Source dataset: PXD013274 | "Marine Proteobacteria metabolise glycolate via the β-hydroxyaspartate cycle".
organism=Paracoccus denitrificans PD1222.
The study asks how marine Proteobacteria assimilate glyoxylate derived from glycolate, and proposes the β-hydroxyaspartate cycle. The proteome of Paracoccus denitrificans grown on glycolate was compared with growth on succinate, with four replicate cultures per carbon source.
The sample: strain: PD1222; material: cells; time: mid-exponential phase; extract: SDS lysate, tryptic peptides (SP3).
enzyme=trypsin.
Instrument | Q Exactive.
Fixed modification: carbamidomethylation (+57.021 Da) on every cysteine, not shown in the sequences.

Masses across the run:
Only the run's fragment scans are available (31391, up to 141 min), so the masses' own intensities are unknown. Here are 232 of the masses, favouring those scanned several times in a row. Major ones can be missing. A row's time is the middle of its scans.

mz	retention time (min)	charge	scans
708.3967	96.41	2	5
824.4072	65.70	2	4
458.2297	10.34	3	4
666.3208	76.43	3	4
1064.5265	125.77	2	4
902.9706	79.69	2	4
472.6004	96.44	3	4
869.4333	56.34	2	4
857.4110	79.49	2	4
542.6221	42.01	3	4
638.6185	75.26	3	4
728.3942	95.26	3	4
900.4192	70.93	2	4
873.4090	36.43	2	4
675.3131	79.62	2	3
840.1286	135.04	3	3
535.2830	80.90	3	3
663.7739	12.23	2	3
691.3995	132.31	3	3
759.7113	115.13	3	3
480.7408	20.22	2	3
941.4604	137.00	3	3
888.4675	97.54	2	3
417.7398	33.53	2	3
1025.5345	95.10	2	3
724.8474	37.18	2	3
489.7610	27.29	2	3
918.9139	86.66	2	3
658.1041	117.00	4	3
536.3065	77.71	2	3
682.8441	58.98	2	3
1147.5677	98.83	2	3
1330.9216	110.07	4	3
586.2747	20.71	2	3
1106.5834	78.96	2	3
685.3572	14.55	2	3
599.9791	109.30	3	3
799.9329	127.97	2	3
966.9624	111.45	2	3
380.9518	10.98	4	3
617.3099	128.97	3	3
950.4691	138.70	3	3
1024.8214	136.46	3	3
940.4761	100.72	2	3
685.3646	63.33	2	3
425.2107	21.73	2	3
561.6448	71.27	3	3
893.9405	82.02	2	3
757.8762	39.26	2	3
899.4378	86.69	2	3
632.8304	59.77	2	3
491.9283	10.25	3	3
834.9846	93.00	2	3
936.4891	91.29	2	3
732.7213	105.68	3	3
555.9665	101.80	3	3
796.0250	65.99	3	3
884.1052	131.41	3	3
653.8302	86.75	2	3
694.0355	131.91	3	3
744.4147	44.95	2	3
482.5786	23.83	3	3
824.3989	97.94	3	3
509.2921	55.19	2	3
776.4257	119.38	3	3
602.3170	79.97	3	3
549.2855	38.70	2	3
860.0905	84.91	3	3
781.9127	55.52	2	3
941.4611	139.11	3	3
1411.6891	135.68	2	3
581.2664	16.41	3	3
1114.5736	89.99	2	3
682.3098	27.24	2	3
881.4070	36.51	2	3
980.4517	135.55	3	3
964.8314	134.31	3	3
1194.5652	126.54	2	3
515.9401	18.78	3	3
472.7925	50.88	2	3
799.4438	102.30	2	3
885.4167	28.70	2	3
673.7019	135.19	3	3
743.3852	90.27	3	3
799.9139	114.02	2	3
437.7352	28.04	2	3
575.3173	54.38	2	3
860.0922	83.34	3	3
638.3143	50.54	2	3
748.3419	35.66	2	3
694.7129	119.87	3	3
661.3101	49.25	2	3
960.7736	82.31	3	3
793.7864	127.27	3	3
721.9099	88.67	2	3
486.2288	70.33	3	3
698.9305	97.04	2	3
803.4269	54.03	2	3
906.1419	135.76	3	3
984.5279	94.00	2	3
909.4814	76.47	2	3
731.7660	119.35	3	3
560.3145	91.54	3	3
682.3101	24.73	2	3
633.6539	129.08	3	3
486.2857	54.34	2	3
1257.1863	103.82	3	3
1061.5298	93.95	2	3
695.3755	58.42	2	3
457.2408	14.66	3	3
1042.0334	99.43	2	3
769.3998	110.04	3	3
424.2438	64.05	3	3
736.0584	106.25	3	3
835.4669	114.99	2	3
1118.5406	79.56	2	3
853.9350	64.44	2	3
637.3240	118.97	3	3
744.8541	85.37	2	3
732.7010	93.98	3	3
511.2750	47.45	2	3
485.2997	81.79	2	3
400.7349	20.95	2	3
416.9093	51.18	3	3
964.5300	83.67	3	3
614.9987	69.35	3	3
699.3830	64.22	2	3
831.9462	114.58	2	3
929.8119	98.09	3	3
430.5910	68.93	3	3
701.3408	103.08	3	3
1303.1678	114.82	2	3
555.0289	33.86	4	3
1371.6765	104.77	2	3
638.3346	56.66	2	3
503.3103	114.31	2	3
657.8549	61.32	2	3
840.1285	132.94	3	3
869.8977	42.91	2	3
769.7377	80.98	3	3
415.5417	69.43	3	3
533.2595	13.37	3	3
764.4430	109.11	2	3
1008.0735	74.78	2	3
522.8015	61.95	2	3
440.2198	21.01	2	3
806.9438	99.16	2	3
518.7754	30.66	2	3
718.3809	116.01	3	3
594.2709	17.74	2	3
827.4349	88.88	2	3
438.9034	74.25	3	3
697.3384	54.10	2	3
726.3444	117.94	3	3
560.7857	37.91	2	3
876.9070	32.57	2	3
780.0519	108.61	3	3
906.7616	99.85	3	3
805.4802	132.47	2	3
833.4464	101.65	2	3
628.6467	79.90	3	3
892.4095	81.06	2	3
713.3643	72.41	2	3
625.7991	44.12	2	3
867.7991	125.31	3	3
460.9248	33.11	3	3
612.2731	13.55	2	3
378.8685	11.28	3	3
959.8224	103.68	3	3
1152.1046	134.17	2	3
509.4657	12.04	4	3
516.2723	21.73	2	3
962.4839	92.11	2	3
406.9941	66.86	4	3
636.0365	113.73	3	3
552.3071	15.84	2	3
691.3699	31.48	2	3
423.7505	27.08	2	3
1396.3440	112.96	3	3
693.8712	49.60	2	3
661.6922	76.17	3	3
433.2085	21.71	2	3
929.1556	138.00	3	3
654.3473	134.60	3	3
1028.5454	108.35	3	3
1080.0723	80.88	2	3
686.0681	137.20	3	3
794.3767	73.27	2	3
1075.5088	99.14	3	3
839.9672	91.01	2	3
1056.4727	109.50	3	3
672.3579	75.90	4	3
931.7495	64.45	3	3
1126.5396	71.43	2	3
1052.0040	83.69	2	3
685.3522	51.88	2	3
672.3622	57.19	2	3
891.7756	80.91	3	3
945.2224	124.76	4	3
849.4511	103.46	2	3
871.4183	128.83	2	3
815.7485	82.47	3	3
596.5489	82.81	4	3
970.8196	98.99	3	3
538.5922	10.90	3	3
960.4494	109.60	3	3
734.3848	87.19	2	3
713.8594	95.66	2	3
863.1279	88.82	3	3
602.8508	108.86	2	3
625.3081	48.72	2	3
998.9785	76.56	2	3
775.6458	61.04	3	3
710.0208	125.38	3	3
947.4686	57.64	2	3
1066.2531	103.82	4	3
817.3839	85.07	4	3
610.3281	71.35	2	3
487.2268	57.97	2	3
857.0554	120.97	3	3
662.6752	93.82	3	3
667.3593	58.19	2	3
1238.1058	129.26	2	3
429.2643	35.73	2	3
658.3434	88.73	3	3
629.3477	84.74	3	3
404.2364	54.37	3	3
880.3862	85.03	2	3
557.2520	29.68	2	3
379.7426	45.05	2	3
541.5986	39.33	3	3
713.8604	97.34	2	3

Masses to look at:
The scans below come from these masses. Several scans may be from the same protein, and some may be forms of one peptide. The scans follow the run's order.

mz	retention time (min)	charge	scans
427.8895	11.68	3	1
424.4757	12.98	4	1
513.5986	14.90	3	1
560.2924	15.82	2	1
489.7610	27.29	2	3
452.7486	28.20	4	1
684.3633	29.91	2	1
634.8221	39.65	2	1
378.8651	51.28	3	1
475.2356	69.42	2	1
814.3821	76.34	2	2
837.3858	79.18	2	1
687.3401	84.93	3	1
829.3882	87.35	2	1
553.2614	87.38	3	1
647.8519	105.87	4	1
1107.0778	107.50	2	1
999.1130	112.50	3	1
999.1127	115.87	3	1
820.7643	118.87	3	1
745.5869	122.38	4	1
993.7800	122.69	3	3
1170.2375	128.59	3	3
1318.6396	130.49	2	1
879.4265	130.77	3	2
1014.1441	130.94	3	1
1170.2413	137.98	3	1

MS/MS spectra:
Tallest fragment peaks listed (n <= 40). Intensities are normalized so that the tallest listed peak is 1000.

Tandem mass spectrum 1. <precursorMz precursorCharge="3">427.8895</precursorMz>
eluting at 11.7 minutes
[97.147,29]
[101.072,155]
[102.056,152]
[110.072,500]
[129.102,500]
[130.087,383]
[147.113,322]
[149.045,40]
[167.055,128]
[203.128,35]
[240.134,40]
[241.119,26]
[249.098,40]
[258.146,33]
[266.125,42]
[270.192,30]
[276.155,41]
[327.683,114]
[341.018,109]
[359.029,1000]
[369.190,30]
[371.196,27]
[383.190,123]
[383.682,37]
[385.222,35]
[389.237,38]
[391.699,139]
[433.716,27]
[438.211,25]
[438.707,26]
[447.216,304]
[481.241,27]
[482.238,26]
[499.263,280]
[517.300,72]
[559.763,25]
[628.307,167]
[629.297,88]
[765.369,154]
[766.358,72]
Assignments:
101.072  imm. Q
102.056  imm. E
110.072  imm. H
129.102  y1-H2O
130.087  y1-NH3
147.113  y1
258.146  y2-H2O
266.125  internal HQ
270.192  b2
276.155  y2
327.683  y5 2+
371.196  internal QIE
383.190  b6 2+
389.237  y3
438.211  b7-H2O 2+
438.707  b7-NH3 2+
447.216  b7 2+
482.238  b4-NH3
499.263  b4
517.300  y4
559.763  b9-NH3 2+
628.307  b5
765.369  b6
Top hit: RINDEHQIEK (confidence 99%)
Source protein: Ketol-acid reductoisomerase (NADP(+)) (ilvC, A1B2W3)

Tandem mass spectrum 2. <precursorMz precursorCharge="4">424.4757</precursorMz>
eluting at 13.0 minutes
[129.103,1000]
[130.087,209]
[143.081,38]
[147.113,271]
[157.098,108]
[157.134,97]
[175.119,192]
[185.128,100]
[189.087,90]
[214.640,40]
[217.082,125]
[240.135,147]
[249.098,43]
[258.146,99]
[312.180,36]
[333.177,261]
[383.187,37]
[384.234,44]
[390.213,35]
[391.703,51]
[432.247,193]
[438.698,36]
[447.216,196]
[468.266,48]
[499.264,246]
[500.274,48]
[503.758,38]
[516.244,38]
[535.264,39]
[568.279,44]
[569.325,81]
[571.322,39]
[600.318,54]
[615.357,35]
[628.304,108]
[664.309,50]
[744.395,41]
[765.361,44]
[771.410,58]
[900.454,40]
Compared with scan 1, the neutral mass is about 413.23 Da heavier. The peaks in common include scan 1's b4, b5, b6, b6 2+, b7 2+ and y1.
Assignments:
129.103  y1-H2O
130.087  y1-NH3
147.113  y1
157.098  internal VG
258.146  y2-H2O
333.177  y3
383.187  b6 2+
384.234  b3
432.247  y4
438.698  b7-NH3 2+
447.216  b7 2+
499.264  b4
503.758  b8 2+
568.279  b9 2+
628.304  b5
765.361  b6
Top hit: RINDEHQIEKVGEK (confidence 99%)
Source protein: Ketol-acid reductoisomerase (NADP(+)) (ilvC, A1B2W3)

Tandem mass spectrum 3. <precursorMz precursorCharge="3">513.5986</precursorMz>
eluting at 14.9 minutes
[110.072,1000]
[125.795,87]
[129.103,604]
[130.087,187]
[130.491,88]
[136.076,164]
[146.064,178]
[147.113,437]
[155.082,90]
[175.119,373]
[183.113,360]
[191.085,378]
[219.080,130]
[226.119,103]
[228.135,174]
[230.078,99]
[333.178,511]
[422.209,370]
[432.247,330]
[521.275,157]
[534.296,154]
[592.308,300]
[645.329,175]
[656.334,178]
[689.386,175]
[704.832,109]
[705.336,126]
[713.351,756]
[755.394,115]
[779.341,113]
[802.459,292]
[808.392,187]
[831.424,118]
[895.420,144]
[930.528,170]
Compared with scan 2, the neutral mass is about 156.10 Da lighter. Shared peaks include scan 2's y1, y3 and y4. Shifted by that mass: scan 2's b3 to 228.135 (b2 here).
Assignments:
110.072  imm. H
129.103  y1-H2O
130.087  y1-NH3
147.113  y1
228.135  b2
230.078  internal ND
333.178  y3
432.247  y4
534.296  y9 2+
656.334  y11 2+
689.386  y6
713.351  y12 2+
930.528  y8
Top hit: INDEHQIEKVGEK (confidence 99%)
Source protein: Ketol-acid reductoisomerase (NADP(+)) (ilvC, A1B2W3)

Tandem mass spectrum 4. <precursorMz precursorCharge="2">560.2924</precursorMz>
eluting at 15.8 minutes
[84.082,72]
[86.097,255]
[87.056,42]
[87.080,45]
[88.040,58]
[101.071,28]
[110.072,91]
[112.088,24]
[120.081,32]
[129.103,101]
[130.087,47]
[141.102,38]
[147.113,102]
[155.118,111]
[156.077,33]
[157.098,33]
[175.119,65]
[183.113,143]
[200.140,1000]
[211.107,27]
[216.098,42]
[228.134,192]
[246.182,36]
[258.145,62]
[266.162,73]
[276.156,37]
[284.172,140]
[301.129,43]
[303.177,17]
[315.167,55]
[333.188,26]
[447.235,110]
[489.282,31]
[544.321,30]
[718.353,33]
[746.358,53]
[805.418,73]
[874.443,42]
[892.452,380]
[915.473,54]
Assignments:
84.082  imm. K-NH3
86.097  imm. L/I
87.056  a1
110.072  imm. H
129.103  y1-H2O
130.087  y1-NH3
147.113  y1
200.140  a2
211.107  b2-NH3
228.134  b2
258.145  internal ISG
266.162  y2-H2O
284.172  y2
301.129  internal YH
315.167  b3
447.235  y3
805.418  y7
874.443  y8-H2O
892.452  y8
Top hit: NISGTTVYHK (confidence 99%)
Source protein: 5-aminolevulinate synthase (hemA, P43089)

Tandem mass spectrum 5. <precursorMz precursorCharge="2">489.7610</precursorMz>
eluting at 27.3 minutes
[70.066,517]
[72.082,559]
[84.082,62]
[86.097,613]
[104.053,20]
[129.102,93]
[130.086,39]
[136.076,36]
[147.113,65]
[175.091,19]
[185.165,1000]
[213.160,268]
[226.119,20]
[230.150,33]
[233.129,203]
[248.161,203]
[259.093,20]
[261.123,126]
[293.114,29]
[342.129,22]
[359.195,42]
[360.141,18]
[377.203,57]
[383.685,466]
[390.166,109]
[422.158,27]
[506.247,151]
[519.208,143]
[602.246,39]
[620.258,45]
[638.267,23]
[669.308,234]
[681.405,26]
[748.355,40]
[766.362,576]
Assignments:
70.066  imm. P
72.082  imm. V
84.082  imm. K-NH3
86.097  imm. L/I
129.102  y1-H2O
130.086  y1-NH3
136.076  imm. Y
147.113  y1
185.165  a2
213.160  b2
230.150  y2-H2O
233.129  internal PY-CO
248.161  y2
259.093  internal EE
261.123  internal PY
293.114  internal YE
342.129  internal EET-H2O
359.195  y3-H2O
360.141  internal EET
377.203  y3
383.685  y6 2+
390.166  internal PYE
422.158  internal YEE
506.247  y4
519.208  internal PYEE
620.258  internal PYEET
669.308  y5
748.355  y6-H2O
766.362  y6
Top hit: VLPYEETK (confidence 99%)
Source protein: Ketol-acid reductoisomerase (NADP(+)) (ilvC, A1B2W3)

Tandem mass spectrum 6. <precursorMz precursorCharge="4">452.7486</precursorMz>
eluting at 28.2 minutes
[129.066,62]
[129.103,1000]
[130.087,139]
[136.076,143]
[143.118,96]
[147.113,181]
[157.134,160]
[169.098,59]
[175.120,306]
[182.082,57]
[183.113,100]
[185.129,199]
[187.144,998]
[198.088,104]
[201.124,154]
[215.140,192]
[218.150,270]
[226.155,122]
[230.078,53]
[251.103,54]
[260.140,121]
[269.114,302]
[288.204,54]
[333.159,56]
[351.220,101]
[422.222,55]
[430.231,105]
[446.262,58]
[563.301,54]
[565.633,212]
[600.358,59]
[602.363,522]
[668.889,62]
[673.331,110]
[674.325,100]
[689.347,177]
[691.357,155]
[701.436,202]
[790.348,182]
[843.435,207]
Relative to scan 3, the neutral mass is about 269.19 Da heavier. Moved by the same mass, divided by the ion's charge: scan 3's y3 to 602.363 (y5 here), y4 to 701.436 (y6 here), y9 2+ to 668.889 (y11 2+ here).
Assignments:
175.120  y1
288.204  y2
351.220  y6 2+
446.262  y11 3+
565.633  y14 3+
600.358  y10 2+
602.363  y5
668.889  y11 2+
701.436  y6
Top hit: INDEHQIEKVGEKLR (confidence 99%)
Source protein: Ketol-acid reductoisomerase (NADP(+)) (ilvC, A1B2W3)

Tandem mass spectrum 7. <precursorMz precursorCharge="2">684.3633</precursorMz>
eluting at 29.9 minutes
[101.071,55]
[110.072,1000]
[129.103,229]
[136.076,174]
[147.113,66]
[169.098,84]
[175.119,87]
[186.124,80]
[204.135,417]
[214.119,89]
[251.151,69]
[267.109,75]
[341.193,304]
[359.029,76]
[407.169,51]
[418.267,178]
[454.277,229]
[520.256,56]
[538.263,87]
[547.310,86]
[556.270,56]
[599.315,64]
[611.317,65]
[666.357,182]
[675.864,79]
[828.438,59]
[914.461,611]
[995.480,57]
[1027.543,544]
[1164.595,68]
Assignments:
110.072  imm. H
129.103  y1-H2O
147.113  y1
186.124  y2-H2O
204.135  y2
251.151  internal LH
341.193  y3
454.277  y4
599.315  b5
611.317  b11 2+
914.461  b8
1027.543  b9
1164.595  b10
Top hit: RLEAELSDLHGK (confidence 90%)
Source protein: 5-aminolevulinate synthase (hemA, P43089)

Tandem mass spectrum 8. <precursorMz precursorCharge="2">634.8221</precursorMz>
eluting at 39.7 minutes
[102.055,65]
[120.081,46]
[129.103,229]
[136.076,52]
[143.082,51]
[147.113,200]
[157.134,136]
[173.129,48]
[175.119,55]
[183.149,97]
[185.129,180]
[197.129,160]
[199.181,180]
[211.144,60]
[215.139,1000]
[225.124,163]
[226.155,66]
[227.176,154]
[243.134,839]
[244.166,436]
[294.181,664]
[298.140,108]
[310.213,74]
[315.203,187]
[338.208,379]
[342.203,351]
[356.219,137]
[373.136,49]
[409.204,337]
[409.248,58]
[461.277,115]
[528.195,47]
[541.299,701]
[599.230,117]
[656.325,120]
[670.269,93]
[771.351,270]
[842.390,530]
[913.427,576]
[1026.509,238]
Assignments:
102.055  a1
129.103  y1-H2O
143.082  internal AA
147.113  y1
157.134  internal LA-CO
185.129  internal LA
199.181  internal LL-CO
215.139  a2
225.124  b2-H2O
226.155  y2-H2O
227.176  internal LL
243.134  b2
244.166  y2
298.140  internal PEA
315.203  y3
338.208  b3-H2O
356.219  b3
373.136  internal AADD
409.248  b4-H2O
541.299  y5
656.325  y6
771.351  y7
842.390  y8
913.427  y9
1026.509  y10
Top hit: ELLAADDPEAPK (confidence 99%)
Source protein: 5-aminolevulinate synthase (hemA, P43089)

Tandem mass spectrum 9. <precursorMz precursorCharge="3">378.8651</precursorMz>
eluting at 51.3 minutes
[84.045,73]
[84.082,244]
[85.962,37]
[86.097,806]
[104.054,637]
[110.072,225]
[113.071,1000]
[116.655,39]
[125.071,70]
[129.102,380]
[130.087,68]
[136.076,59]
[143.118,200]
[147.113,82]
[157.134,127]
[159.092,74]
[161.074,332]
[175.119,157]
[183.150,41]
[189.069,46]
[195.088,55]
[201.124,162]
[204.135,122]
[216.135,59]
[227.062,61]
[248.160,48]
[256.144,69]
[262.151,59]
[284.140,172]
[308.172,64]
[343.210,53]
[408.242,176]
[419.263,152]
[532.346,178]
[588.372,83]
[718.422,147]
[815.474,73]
Assignments:
84.082  imm. K-NH3
86.097  imm. L/I
104.054  imm. M
129.102  y1-H2O
130.087  y1-NH3
147.113  y1
159.092  imm. W
161.074  a2
189.069  b2
201.124  internal IS
204.135  y2
216.135  internal SK
256.144  internal PW-CO
284.140  internal PW
408.242  y7 2+
419.263  y4
532.346  y5
718.422  y6
815.474  y7
Top hit: GMMPWISKGK (confidence 99%)
Source protein: Ketol-acid reductoisomerase (NADP(+)) (ilvC, A1B2W3)

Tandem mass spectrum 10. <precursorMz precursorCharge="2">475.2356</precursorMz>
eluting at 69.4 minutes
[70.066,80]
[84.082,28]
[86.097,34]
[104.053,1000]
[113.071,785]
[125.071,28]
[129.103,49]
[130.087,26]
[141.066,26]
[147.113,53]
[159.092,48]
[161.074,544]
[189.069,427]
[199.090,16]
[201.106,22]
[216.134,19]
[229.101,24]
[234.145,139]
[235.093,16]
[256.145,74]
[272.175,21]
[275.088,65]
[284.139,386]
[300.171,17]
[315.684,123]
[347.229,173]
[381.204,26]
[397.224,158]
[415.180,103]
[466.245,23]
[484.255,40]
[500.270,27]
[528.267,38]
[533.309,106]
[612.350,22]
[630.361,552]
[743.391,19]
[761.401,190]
Against scan 9, this peptide measures about 185.12 Da lighter. Shared peaks include that scan's b2 and y1. Shifted by that mass, divided by the ion's charge: scan 9's y4 to 234.145 (y2 here), y5 to 347.229 (y3 here), y6 to 533.309 (y4 here), y7 to 630.361 (y5 here), y7 2+ to 315.684 (y5 2+ here).
Assignments:
70.066  imm. P
84.082  imm. K-NH3
86.097  imm. L/I
104.053  imm. M
129.103  y1-H2O
130.087  y1-NH3
147.113  y1
159.092  imm. W
161.074  a2
189.069  b2
201.106  internal MP-CO
216.134  y2-H2O
229.101  internal MP
234.145  y2
256.145  internal PW-CO
272.175  internal WI-CO
284.139  internal PW
300.171  internal WI
315.684  y5 2+
347.229  y3
381.204  y6 2+
397.224  internal PWI
415.180  internal MPW
484.255  internal PWIS
528.267  internal MPWI
533.309  y4
612.350  y5-H2O
630.361  y5
743.391  y6-H2O
761.401  y6
Top hit: GMMPWISK (confidence 99%)
Source protein: Ketol-acid reductoisomerase (NADP(+)) (ilvC, A1B2W3)

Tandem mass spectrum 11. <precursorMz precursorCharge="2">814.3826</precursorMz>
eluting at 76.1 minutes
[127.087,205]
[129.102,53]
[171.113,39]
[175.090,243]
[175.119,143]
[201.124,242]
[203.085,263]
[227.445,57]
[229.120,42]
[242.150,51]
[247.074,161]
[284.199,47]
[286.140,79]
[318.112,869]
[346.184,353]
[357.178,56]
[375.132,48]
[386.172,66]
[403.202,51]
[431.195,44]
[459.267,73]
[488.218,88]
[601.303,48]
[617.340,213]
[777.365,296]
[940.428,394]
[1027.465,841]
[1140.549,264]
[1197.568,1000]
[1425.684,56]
Assignments:
171.113  internal IG
175.090  a2
175.119  y1
201.124  internal LS
203.085  b2
229.120  internal DI
242.150  internal AIG
247.074  internal MD
284.199  internal IGL
286.140  internal DIG
318.112  b3
346.184  y4
403.202  a4
431.195  b4
459.267  y5
488.218  b5
601.303  b6
617.340  y7
777.365  y8
940.428  y9
1027.465  y10
1140.549  y11
1197.568  y12
1425.684  y14
Top hit: AMDIGLSYCSAIGGGR (confidence 99%)
Source protein: Ketol-acid reductoisomerase (NADP(+)) (ilvC, A1B2W3)

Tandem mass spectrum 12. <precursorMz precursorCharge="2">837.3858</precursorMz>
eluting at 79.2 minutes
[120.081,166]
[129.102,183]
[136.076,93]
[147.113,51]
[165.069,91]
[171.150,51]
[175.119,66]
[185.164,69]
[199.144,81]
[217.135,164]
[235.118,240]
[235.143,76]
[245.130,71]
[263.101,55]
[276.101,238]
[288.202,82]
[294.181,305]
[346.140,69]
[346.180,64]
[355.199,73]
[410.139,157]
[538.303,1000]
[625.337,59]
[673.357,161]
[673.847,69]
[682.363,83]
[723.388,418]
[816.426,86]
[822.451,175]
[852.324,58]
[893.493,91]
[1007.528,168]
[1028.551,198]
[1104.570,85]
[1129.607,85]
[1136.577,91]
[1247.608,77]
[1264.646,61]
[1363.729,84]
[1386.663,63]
Assignments:
120.081  imm. F
129.102  y1-H2O
147.113  y1
217.135  internal PF-CO
245.130  internal PF
263.101  b2
276.101  internal M[Oxidation]Q
294.181  y2
346.140  b3-CH4SO
410.139  b3
538.303  y4
723.388  y6
822.451  y7
852.324  b7
893.493  y8
1007.528  y9
1136.577  y10
1247.608  y11-NH3
1264.646  y11
Top hit: DFM[Oxidation]QENAVGQPFFK (confidence 99%)
Source protein: Ketol-acid reductoisomerase (NADP(+)) (ilvC, A1B2W3)

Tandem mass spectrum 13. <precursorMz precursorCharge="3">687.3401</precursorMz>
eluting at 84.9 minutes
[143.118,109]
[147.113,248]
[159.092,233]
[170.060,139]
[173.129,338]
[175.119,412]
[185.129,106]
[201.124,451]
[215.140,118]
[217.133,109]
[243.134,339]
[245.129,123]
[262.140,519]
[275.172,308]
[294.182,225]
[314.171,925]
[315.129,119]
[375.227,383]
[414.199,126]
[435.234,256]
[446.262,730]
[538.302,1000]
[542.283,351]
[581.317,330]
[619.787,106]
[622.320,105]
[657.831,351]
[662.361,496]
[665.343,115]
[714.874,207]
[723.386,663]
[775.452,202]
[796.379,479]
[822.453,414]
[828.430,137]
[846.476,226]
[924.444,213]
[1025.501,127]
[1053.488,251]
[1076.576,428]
Against scan 12, this peptide measures about 386.24 Da heavier. The peaks in common include scan 12's y1, y2, y4, y6 and y7. Moved by the same mass: scan 12's b3 to 796.379 (b6 here).
Assignments:
147.113  y1
294.182  y2
315.129  internal ENA
414.199  internal ENAV
538.302  y4
619.787  b10 2+
665.343  b5
723.386  y6
796.379  b6
822.453  y7
924.444  b7
1053.488  b8
Top hit: FVRDFMQENAVGQPFFK (confidence 99%)
Source protein: Ketol-acid reductoisomerase (NADP(+)) (ilvC, A1B2W3)

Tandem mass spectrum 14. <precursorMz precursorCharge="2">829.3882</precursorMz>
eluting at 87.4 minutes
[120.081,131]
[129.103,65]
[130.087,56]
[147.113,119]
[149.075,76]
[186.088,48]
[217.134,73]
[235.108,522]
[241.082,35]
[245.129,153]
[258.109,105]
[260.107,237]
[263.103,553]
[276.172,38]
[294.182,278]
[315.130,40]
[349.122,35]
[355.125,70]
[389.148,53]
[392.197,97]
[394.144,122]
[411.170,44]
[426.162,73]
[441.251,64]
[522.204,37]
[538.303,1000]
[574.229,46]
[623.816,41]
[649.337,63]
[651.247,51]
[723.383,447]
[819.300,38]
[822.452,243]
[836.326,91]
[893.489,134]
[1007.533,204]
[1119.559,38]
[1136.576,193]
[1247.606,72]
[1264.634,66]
Relative to scan 12, this peptide measures about 16.00 Da lighter. Recurring here: scan 12's y2, y4, y6, y7, y8, y9, y10 and y11. Shifted by that mass: that scan's b3 to 394.144, b7 to 836.326.
Assignments:
120.081  imm. F
129.103  y1-H2O
130.087  y1-NH3
147.113  y1
186.088  internal NA
217.134  internal PF-CO
235.108  a2
245.129  internal PF
258.109  internal QE
260.107  internal MQ
263.103  b2
276.172  y2-H2O
294.182  y2
315.130  internal ENA
389.148  internal MQE
392.197  internal PFF
394.144  b3
441.251  y3
522.204  b4
538.303  y4
623.816  y11-H2O 2+
649.337  y5-NH3
651.247  b5
723.383  y6
819.300  b7-NH3
822.452  y7
836.326  b7
893.489  y8
1007.533  y9
1136.576  y10
1247.606  y11-NH3
1264.634  y11
Top hit: DFMQENAVGQPFFK (confidence 99%)
Source protein: Ketol-acid reductoisomerase (NADP(+)) (ilvC, A1B2W3)

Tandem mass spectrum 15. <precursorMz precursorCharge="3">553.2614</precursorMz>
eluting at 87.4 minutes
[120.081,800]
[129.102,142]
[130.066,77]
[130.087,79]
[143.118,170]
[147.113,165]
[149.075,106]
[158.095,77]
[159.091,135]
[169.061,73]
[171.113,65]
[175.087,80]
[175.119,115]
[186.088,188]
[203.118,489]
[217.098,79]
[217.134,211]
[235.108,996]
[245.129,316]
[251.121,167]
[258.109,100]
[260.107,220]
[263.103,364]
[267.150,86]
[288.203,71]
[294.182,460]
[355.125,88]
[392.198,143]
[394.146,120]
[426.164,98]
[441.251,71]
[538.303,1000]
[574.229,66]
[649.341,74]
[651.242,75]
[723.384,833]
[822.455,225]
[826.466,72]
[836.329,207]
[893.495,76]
Same neutral mass as scan 14, at another charge and at about the same time. Shared peaks include that scan's b7, y1, y2, y3, y4, y6, y7 and y8.
Assignments:
120.081  imm. F
129.102  y1-H2O
130.087  y1-NH3
143.118  internal AV-CO
147.113  y1
171.113  internal AV
186.088  internal NA
217.134  internal PF-CO
235.108  a2
245.129  internal PF
258.109  internal QE
260.107  internal MQ
263.103  b2
294.182  y2
392.198  internal PFF
394.146  b3
441.251  y3
538.303  y4
649.341  y5-NH3
651.242  b5
723.384  y6
822.455  y7
836.329  b7
893.495  y8
Top hit: DFMQENAVGQPFFK (confidence 99%)
Source protein: Ketol-acid reductoisomerase (NADP(+)) (ilvC, A1B2W3)

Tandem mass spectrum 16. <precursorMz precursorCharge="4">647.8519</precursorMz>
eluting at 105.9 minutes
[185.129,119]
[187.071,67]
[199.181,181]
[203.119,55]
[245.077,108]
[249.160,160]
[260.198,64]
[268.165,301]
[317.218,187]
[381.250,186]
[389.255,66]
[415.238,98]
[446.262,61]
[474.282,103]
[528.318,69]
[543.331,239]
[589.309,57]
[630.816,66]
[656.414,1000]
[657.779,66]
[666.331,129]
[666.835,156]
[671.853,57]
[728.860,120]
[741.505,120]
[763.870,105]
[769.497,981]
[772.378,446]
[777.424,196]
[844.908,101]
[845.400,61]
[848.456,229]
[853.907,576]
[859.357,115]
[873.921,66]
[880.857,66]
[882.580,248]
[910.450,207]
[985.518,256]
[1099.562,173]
Assignments:
187.071  internal EG
245.077  internal DE
260.198  y2
268.165  internal PGL
317.218  y3
381.250  internal PGLI
389.255  b3
415.238  internal LFPG
446.262  y4
543.331  b5
656.414  b6
728.860  y13 2+
741.505  a7
763.870  y14-NH3 2+
769.497  b7
772.378  y14 2+
777.424  y7
844.908  y15-H2O 2+
845.400  y15-NH3 2+
848.456  y8
853.907  y15 2+
882.580  b8
910.450  y16 2+
985.518  y9
1099.562  y10
Top hit: KLFPGLIIYSDELNHASMIEGIK (confidence 99%)
Source protein: 5-aminolevulinate synthase (hemA, P43089)

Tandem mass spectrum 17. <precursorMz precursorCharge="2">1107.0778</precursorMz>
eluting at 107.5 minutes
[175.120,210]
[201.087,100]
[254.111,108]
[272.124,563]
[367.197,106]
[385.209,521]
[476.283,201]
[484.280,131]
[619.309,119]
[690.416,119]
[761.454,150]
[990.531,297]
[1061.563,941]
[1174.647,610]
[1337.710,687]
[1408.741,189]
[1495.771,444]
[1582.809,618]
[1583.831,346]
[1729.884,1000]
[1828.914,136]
Assignments:
175.120  y1
201.087  b2
254.111  b3-H2O
272.124  b3
367.197  b4-H2O
385.209  b4
476.283  y4
484.280  b5
690.416  y6
761.454  y7
990.531  y9
1061.563  y10
1174.647  y11
1337.710  y12
1408.741  y13
1495.771  y14
1582.809  y15
1729.884  y16
Top hit: EAALVFSSAYIANDATLSTLR (confidence 99%)
Source protein: 5-aminolevulinate synthase (hemA, P43089)

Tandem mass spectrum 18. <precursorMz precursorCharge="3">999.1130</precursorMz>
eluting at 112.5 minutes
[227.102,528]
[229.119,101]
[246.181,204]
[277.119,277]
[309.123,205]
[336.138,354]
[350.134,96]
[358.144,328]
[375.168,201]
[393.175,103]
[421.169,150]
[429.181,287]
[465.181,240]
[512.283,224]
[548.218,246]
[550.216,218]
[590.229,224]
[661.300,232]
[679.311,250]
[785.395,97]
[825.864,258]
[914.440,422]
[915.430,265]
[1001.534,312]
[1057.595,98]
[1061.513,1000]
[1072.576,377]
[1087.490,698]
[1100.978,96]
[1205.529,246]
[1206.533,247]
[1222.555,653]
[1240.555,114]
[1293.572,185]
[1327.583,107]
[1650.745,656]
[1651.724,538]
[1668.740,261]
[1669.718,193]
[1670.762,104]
Assignments:
227.102  internal EP
229.119  internal VE
246.181  y2
277.119  internal FE
336.138  b3
350.134  internal GYE
421.169  internal EAGY
465.181  b4
512.283  y4
548.218  b5-H2O
661.300  b6-H2O
679.311  b6
785.395  y6
825.864  y13-H2O 2+
914.440  y7
1061.513  y8
1327.583  b12
1650.745  y13-H2O
1651.724  y13-NH3
1668.740  y13
Top hit: MGFETLVEAGYEPEM[Oxidation]AYFECLHEVK (confidence 90%)
Source protein: Ketol-acid reductoisomerase (NADP(+)) (ilvC, A1B2W3)

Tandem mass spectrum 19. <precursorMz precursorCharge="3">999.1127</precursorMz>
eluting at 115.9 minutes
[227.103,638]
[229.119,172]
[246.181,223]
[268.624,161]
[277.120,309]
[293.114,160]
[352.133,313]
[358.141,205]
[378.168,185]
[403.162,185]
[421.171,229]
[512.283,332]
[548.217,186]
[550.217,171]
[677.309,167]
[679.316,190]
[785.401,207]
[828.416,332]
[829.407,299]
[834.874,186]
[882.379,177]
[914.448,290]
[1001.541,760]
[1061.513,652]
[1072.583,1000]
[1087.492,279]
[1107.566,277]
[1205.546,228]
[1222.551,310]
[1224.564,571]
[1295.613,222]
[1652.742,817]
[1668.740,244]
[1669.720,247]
The same precursor as scan 18, but 3 min later. The peaks in common include scan 18's b6, y2, y4, y6, y7, y8 and y13.
Assignments:
246.181  y2
378.168  internal FET
403.162  internal ECL
421.171  internal EAGY
512.283  y4
548.217  b5-H2O
679.316  b6
785.401  y6
834.874  y13 2+
914.448  y7
1061.513  y8
1224.564  y9
1295.613  y10
1668.740  y13
Top hit: MGFETLVEAGYEPEM[Oxidation]AYFECLHEVK (confidence 85%) or M[Oxidation]GFETLVEAGYEPEMAYFECLHEVK (confidence 5%)
Too few site-determining ions to place the modification firmly.
Source protein: Ketol-acid reductoisomerase (NADP(+)) (ilvC, A1B2W3)

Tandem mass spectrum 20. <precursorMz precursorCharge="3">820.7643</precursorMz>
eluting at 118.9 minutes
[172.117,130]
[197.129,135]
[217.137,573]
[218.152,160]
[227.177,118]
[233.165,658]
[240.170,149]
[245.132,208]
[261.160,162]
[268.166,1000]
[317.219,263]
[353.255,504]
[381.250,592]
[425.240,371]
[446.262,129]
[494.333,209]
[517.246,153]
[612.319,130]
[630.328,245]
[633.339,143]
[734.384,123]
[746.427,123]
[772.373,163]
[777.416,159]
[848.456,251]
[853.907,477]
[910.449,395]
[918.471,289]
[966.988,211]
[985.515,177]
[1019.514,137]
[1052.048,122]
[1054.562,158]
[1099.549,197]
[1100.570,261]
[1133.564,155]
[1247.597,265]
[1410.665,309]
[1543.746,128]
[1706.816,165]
Compared with scan 16, the neutral mass is about 128.11 Da lighter. Recurring here: scan 16's y4, y7, y8, y9, y10, y14 2+, y15 2+ and y16 2+.
Assignments:
233.165  a2
261.160  b2
268.166  internal PGL
317.219  y3
381.250  internal PGLI
446.262  y4
494.333  internal PGLII
772.373  y14 2+
777.416  y7
848.456  y8
853.907  y15 2+
910.449  y16 2+
966.988  y17 2+
985.515  y9
1052.048  y19 2+
1099.549  y10
1100.570  y20 2+
1543.746  y14
1706.816  y15
Top hit: LFPGLIIYSDELNHASMIEGIK (confidence 99%)
Source protein: 5-aminolevulinate synthase (hemA, P43089)

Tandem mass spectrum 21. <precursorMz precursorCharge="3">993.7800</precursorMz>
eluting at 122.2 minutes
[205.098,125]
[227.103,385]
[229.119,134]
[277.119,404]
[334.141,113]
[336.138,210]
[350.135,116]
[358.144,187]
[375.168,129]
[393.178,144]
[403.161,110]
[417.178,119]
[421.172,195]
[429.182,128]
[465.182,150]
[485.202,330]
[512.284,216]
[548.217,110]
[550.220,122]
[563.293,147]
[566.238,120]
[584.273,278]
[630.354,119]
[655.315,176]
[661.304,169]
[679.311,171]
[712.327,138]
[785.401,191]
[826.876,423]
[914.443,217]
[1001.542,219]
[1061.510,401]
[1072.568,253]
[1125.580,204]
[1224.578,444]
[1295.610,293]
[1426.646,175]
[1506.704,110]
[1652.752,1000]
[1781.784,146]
Against scan 19, the neutral mass is about 16.00 Da lighter. Recurring here: scan 19's b6, y4, y6, y7, y8, y9 and y10. Shifted by that mass, divided by the ion's charge: scan 19's y13 to 1652.752, y13 2+ to 826.876.
Assignments:
205.098  internal GF
227.103  internal EP
229.119  internal VE
277.119  internal FE
334.141  internal GFE
336.138  b3
350.135  internal GYE
358.144  internal PEM
421.172  internal EAGY
429.182  internal PEMA
465.182  b4
512.284  y4
548.217  b5-H2O
661.304  b6-H2O
679.311  b6
785.401  y6
826.876  y13 2+
914.443  y7
1061.510  y8
1224.578  y9
1295.610  y10
1426.646  y11
1652.752  y13
1781.784  y14
Top hit: MGFETLVEAGYEPEMAYFECLHEVK (confidence 99%)
Source protein: Ketol-acid reductoisomerase (NADP(+)) (ilvC, A1B2W3)

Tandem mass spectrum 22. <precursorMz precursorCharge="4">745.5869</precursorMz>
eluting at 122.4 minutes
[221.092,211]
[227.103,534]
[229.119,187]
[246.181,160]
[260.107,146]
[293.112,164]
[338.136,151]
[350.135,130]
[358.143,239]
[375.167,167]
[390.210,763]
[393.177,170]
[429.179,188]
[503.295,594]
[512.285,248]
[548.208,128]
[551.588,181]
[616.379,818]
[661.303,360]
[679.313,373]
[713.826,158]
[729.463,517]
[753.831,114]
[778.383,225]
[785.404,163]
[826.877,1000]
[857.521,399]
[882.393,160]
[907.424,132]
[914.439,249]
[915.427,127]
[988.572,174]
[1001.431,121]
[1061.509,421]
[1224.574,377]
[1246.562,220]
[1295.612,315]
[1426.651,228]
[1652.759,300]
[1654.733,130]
The same neutral mass as scan 21, at another charge and at about the same time. Recurring here: that scan's y6, y7, y8, y9, y10, y11, y13 and y13 2+.
Assignments:
221.092  internal GY
227.103  internal EP
229.119  internal VE
246.181  y2
293.112  internal YE
350.135  internal GYE
358.143  internal PEM
429.179  internal PEMA
512.285  y4
551.588  y13 3+
661.303  b6-H2O
679.313  b6
713.826  y11 2+
778.383  b7
785.404  y6
826.877  y13 2+
882.393  y14-H2O 2+
907.424  b8
914.439  y7
1061.509  y8
1224.574  y9
1295.612  y10
1426.651  y11
1652.759  y13
Top hit: MGFETLVEAGYEPEMAYFECLHEVK (confidence 99%)
Source protein: Ketol-acid reductoisomerase (NADP(+)) (ilvC, A1B2W3)

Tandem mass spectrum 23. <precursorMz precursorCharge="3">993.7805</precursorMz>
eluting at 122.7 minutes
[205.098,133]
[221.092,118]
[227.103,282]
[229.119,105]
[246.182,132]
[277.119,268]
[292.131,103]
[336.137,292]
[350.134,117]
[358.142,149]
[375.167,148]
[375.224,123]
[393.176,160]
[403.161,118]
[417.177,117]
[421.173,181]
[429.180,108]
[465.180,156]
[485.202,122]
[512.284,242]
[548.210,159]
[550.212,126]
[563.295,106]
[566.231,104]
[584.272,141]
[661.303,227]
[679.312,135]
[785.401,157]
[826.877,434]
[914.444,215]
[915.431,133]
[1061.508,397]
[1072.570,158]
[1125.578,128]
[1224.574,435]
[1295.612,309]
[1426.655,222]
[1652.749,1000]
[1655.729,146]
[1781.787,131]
Same neutral mass as scan 22, at another charge and at about the same time. Recurring here: that scan's y6, y7, y8, y9, y10, y11, y13 and y13 2+.
Assignments:
205.098  internal GF
221.092  internal GY
227.103  internal EP
229.119  internal VE
246.182  y2
277.119  internal FE
292.131  internal AGY
336.137  b3
350.134  internal GYE
358.142  internal PEM
375.224  y3
421.173  internal EAGY
429.180  internal PEMA
465.180  b4
512.284  y4
566.231  b5
661.303  b6-H2O
679.312  b6
785.401  y6
826.877  y13 2+
914.444  y7
1061.508  y8
1224.574  y9
1295.612  y10
1426.655  y11
1652.749  y13
1781.787  y14
Top hit: MGFETLVEAGYEPEMAYFECLHEVK (confidence 99%)
Source protein: Ketol-acid reductoisomerase (NADP(+)) (ilvC, A1B2W3)

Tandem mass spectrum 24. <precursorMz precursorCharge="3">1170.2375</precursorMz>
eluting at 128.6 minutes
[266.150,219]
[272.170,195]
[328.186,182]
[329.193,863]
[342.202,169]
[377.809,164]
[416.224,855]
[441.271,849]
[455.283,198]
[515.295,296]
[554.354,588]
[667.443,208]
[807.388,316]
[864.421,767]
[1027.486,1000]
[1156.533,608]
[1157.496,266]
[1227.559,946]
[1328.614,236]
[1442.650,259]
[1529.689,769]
Assignments:
272.170  y2
328.186  internal IVD
329.193  y3
342.202  internal DLI
416.224  y4
441.271  b4
515.295  y5
554.354  b5
667.443  b6
807.388  y7
864.421  y8
1027.486  y9
1156.533  y10
1227.559  y11
1328.614  y12
1442.650  y13
1529.689  y14
Top hit: LIVDLIYEGGIANMNYSISNTAEYGEYVSGPR (confidence 90%)
Source protein: Ketol-acid reductoisomerase (NADP(+)) (ilvC, A1B2W3)

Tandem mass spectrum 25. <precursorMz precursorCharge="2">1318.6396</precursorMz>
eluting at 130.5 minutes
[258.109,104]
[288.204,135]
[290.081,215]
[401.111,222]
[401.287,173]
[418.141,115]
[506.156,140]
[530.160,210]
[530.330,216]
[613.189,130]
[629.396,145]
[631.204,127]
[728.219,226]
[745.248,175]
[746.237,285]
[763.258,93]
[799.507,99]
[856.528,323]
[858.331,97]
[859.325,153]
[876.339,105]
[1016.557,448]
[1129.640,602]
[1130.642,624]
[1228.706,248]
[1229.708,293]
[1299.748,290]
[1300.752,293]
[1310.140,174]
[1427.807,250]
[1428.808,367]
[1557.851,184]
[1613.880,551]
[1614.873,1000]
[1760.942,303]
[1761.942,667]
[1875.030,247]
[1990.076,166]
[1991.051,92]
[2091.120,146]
Assignments:
258.109  b2
288.204  y2
290.081  internal EC
401.111  b3-NH3
401.287  y3
418.141  b3
506.156  internal CETD
530.160  b4-NH3
530.330  y4
629.396  y5
631.204  b5-NH3
745.248  b6-H2O
746.237  b6-NH3
763.258  b6
799.507  y7
856.528  y8
858.331  b7-H2O
876.339  b7
1016.557  y9
1129.640  y10
1130.642  y10 M+1
1228.706  y11
1229.708  y11 M+1
1299.748  y12
1300.752  y12 M+1
1310.140  p-NH3 2+
1427.807  y13
1428.808  y13 M+1
1613.880  y15
1614.873  y15 M+1
1760.942  y16
Top hit: QECETDLFGEQAVLCGGLVELIR (confidence 99%)
Source protein: Ketol-acid reductoisomerase (NADP(+)) (ilvC, A1B2W3)

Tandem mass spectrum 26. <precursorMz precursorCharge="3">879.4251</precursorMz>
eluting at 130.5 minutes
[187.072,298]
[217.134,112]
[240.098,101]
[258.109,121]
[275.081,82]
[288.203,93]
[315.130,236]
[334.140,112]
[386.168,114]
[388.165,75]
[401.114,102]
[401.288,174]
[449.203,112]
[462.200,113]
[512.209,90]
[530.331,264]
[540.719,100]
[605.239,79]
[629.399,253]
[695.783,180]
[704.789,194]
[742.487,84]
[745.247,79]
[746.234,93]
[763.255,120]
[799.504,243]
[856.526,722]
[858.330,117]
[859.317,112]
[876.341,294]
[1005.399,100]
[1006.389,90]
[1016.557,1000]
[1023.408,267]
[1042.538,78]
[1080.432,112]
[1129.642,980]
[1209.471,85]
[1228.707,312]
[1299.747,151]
The same neutral mass as scan 25, at another charge and at about the same time. Recurring here: that scan's y4, y5, y7, y8, y9, y10, y11 and y12.
Assignments:
187.072  internal GE
240.098  b2-H2O
258.109  b2
275.081  internal CGG
288.203  y2
315.130  internal GEQ
334.140  internal FGE
386.168  internal GEQA
388.165  internal LCGG
401.114  b3-NH3
401.288  y3
462.200  internal FGEQ
530.331  y4
629.399  y5
742.487  y6
745.247  b6-H2O
746.234  b6-NH3
763.255  b6
799.504  y7
856.526  y8
858.330  b7-H2O
859.317  b7-NH3
876.341  b7
1005.399  b8-H2O
1006.389  b8-NH3
1016.557  y9
1023.408  b8
1080.432  b9
1129.642  y10
1209.471  b10
1228.707  y11
1299.747  y12
Top hit: QECETDLFGEQAVLCGGLVELIR (confidence 99%)
Source protein: Ketol-acid reductoisomerase (NADP(+)) (ilvC, A1B2W3)

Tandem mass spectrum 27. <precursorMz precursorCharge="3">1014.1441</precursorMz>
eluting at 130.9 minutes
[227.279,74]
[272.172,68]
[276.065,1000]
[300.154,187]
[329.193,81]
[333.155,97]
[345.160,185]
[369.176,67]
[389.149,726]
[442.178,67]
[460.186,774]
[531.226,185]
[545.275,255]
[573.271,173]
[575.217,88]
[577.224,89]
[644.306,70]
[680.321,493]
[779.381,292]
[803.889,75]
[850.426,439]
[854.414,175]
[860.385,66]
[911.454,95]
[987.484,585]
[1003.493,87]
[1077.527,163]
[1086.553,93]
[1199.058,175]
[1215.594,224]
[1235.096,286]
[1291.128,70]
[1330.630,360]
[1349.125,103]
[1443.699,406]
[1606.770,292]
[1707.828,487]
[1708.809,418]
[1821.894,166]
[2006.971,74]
Assignments:
272.172  y2
276.065  internal CD
300.154  internal DLA
329.193  y3
333.155  internal FNA
345.160  b3
389.149  internal ICD
442.178  b4-H2O
460.186  b4
545.275  a5
573.271  b5
644.306  b6
680.321  y6
779.381  y7
803.889  y14 2+
850.426  y8
854.414  y15 2+
987.484  y9
1003.493  y18 2+
1086.553  y10
1199.058  y21 2+
1215.594  y11
1291.128  y23 2+
1330.630  y12
1443.699  y13
1606.770  y14
1707.828  y15
Top hit: AICDLADEFNALTYLDEVHAVGMYGPR (confidence 99%)
Source protein: 5-aminolevulinate synthase (hemA, P43089)

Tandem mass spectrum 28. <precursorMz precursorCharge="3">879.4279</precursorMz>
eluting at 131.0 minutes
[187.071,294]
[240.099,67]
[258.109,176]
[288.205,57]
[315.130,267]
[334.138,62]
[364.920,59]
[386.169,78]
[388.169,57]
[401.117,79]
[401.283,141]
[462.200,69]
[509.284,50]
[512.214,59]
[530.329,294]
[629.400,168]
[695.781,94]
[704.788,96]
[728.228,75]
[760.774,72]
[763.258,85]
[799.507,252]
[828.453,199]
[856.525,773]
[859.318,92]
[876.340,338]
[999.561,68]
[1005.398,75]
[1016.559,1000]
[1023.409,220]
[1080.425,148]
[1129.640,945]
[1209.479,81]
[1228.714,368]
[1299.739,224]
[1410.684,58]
The same neutral mass as scan 25, in a different charge state. Shared peaks include that scan's y4, y5, y7, y8, y9, y10, y11 and y12.
Assignments:
187.071  internal GE
240.099  b2-H2O
258.109  b2
288.205  y2
315.130  internal GEQ
334.138  internal FGE
386.169  internal GEQA
388.169  internal LCGG
401.117  b3-NH3
401.283  y3
462.200  internal FGEQ
530.329  y4
629.400  y5
763.258  b6
799.507  y7
856.525  y8
859.318  b7-NH3
876.340  b7
1005.398  b8-H2O
1016.559  y9
1023.409  b8
1080.425  b9
1129.640  y10
1209.479  b10
1228.714  y11
1299.739  y12
Top hit: QECETDLFGEQAVLCGGLVELIR (confidence 99%)
Source protein: Ketol-acid reductoisomerase (NADP(+)) (ilvC, A1B2W3)

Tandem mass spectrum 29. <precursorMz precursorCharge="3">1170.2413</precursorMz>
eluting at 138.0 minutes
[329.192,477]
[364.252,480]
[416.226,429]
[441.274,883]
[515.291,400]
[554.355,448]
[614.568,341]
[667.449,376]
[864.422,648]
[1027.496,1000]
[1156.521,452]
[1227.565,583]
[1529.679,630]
Same precursor as scan 24, but 9 min later. The peaks in common include that scan's y3, y4, y5, y8, y9, y10, y11 and y14.
Assignments:
329.192  y3
416.226  y4
441.274  b4
515.291  y5
554.355  b5
667.449  b6
864.422  y8
1027.496  y9
1156.521  y10
1227.565  y11
1529.679  y14
Top hit: LIVDLIYEGGIANMNYSISNTAEYGEYVSGPR (confidence 90%)
Source protein: Ketol-acid reductoisomerase (NADP(+)) (ilvC, A1B2W3)

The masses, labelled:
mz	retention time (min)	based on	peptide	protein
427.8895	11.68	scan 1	RINDEHQIEK	ilvC
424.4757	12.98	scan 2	RINDEHQIEKVGEK	ilvC
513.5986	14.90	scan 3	INDEHQIEKVGEK	ilvC
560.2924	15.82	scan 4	NISGTTVYHK	hemA
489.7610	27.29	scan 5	VLPYEETK	ilvC
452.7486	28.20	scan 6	INDEHQIEKVGEKLR	ilvC
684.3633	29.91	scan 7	RLEAELSDLHGK	hemA
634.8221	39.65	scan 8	ELLAADDPEAPK	hemA
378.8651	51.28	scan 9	GMMPWISKGK	ilvC
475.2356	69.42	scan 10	GMMPWISK	ilvC
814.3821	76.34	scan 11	AMDIGLSYCSAIGGGR	ilvC
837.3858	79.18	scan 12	DFM[Oxidation]QENAVGQPFFK	ilvC
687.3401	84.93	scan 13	FVRDFMQENAVGQPFFK	ilvC
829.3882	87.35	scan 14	DFMQENAVGQPFFK	ilvC
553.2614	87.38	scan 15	DFMQENAVGQPFFK	ilvC
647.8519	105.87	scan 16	KLFPGLIIYSDELNHASMIEGIK	hemA
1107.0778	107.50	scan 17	EAALVFSSAYIANDATLSTLR	hemA
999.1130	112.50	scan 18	MGFETLVEAGYEPEM[Oxidation]AYFECLHEVK	ilvC
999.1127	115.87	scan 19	MGFETLVEAGYEPEM[Oxidation]AYFECLHEVK (site uncertain)	ilvC
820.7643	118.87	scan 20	LFPGLIIYSDELNHASMIEGIK	hemA
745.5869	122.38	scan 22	MGFETLVEAGYEPEMAYFECLHEVK	ilvC
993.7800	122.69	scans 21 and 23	MGFETLVEAGYEPEMAYFECLHEVK	ilvC
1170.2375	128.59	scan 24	LIVDLIYEGGIANMNYSISNTAEYGEYVSGPR	ilvC
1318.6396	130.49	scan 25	QECETDLFGEQAVLCGGLVELIR	ilvC
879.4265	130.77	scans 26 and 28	QECETDLFGEQAVLCGGLVELIR	ilvC
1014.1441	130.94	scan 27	AICDLADEFNALTYLDEVHAVGMYGPR	hemA
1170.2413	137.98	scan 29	LIVDLIYEGGIANMNYSISNTAEYGEYVSGPR	ilvC

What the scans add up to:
- Scans 1, 2, 3, 5, 6, 9, 10, 11, 12, 13, 14, 15, 18, 19, 21, 22, 23, 24, 25, 26, 28 and 29: 13 peptides of Ketol-acid reductoisomerase (NADP(+)) (ilvC, A1B2W3). These scans cover residues 161-176, 186-273, 288-304 and 308-333 of its 340 residues.
- Scans 4, 7, 8, 16, 17, 20 and 27: 7 peptides of 5-aminolevulinate synthase (hemA, P43089). These scans cover residues 85-150, 169-180 and 199-225 of its 409 residues.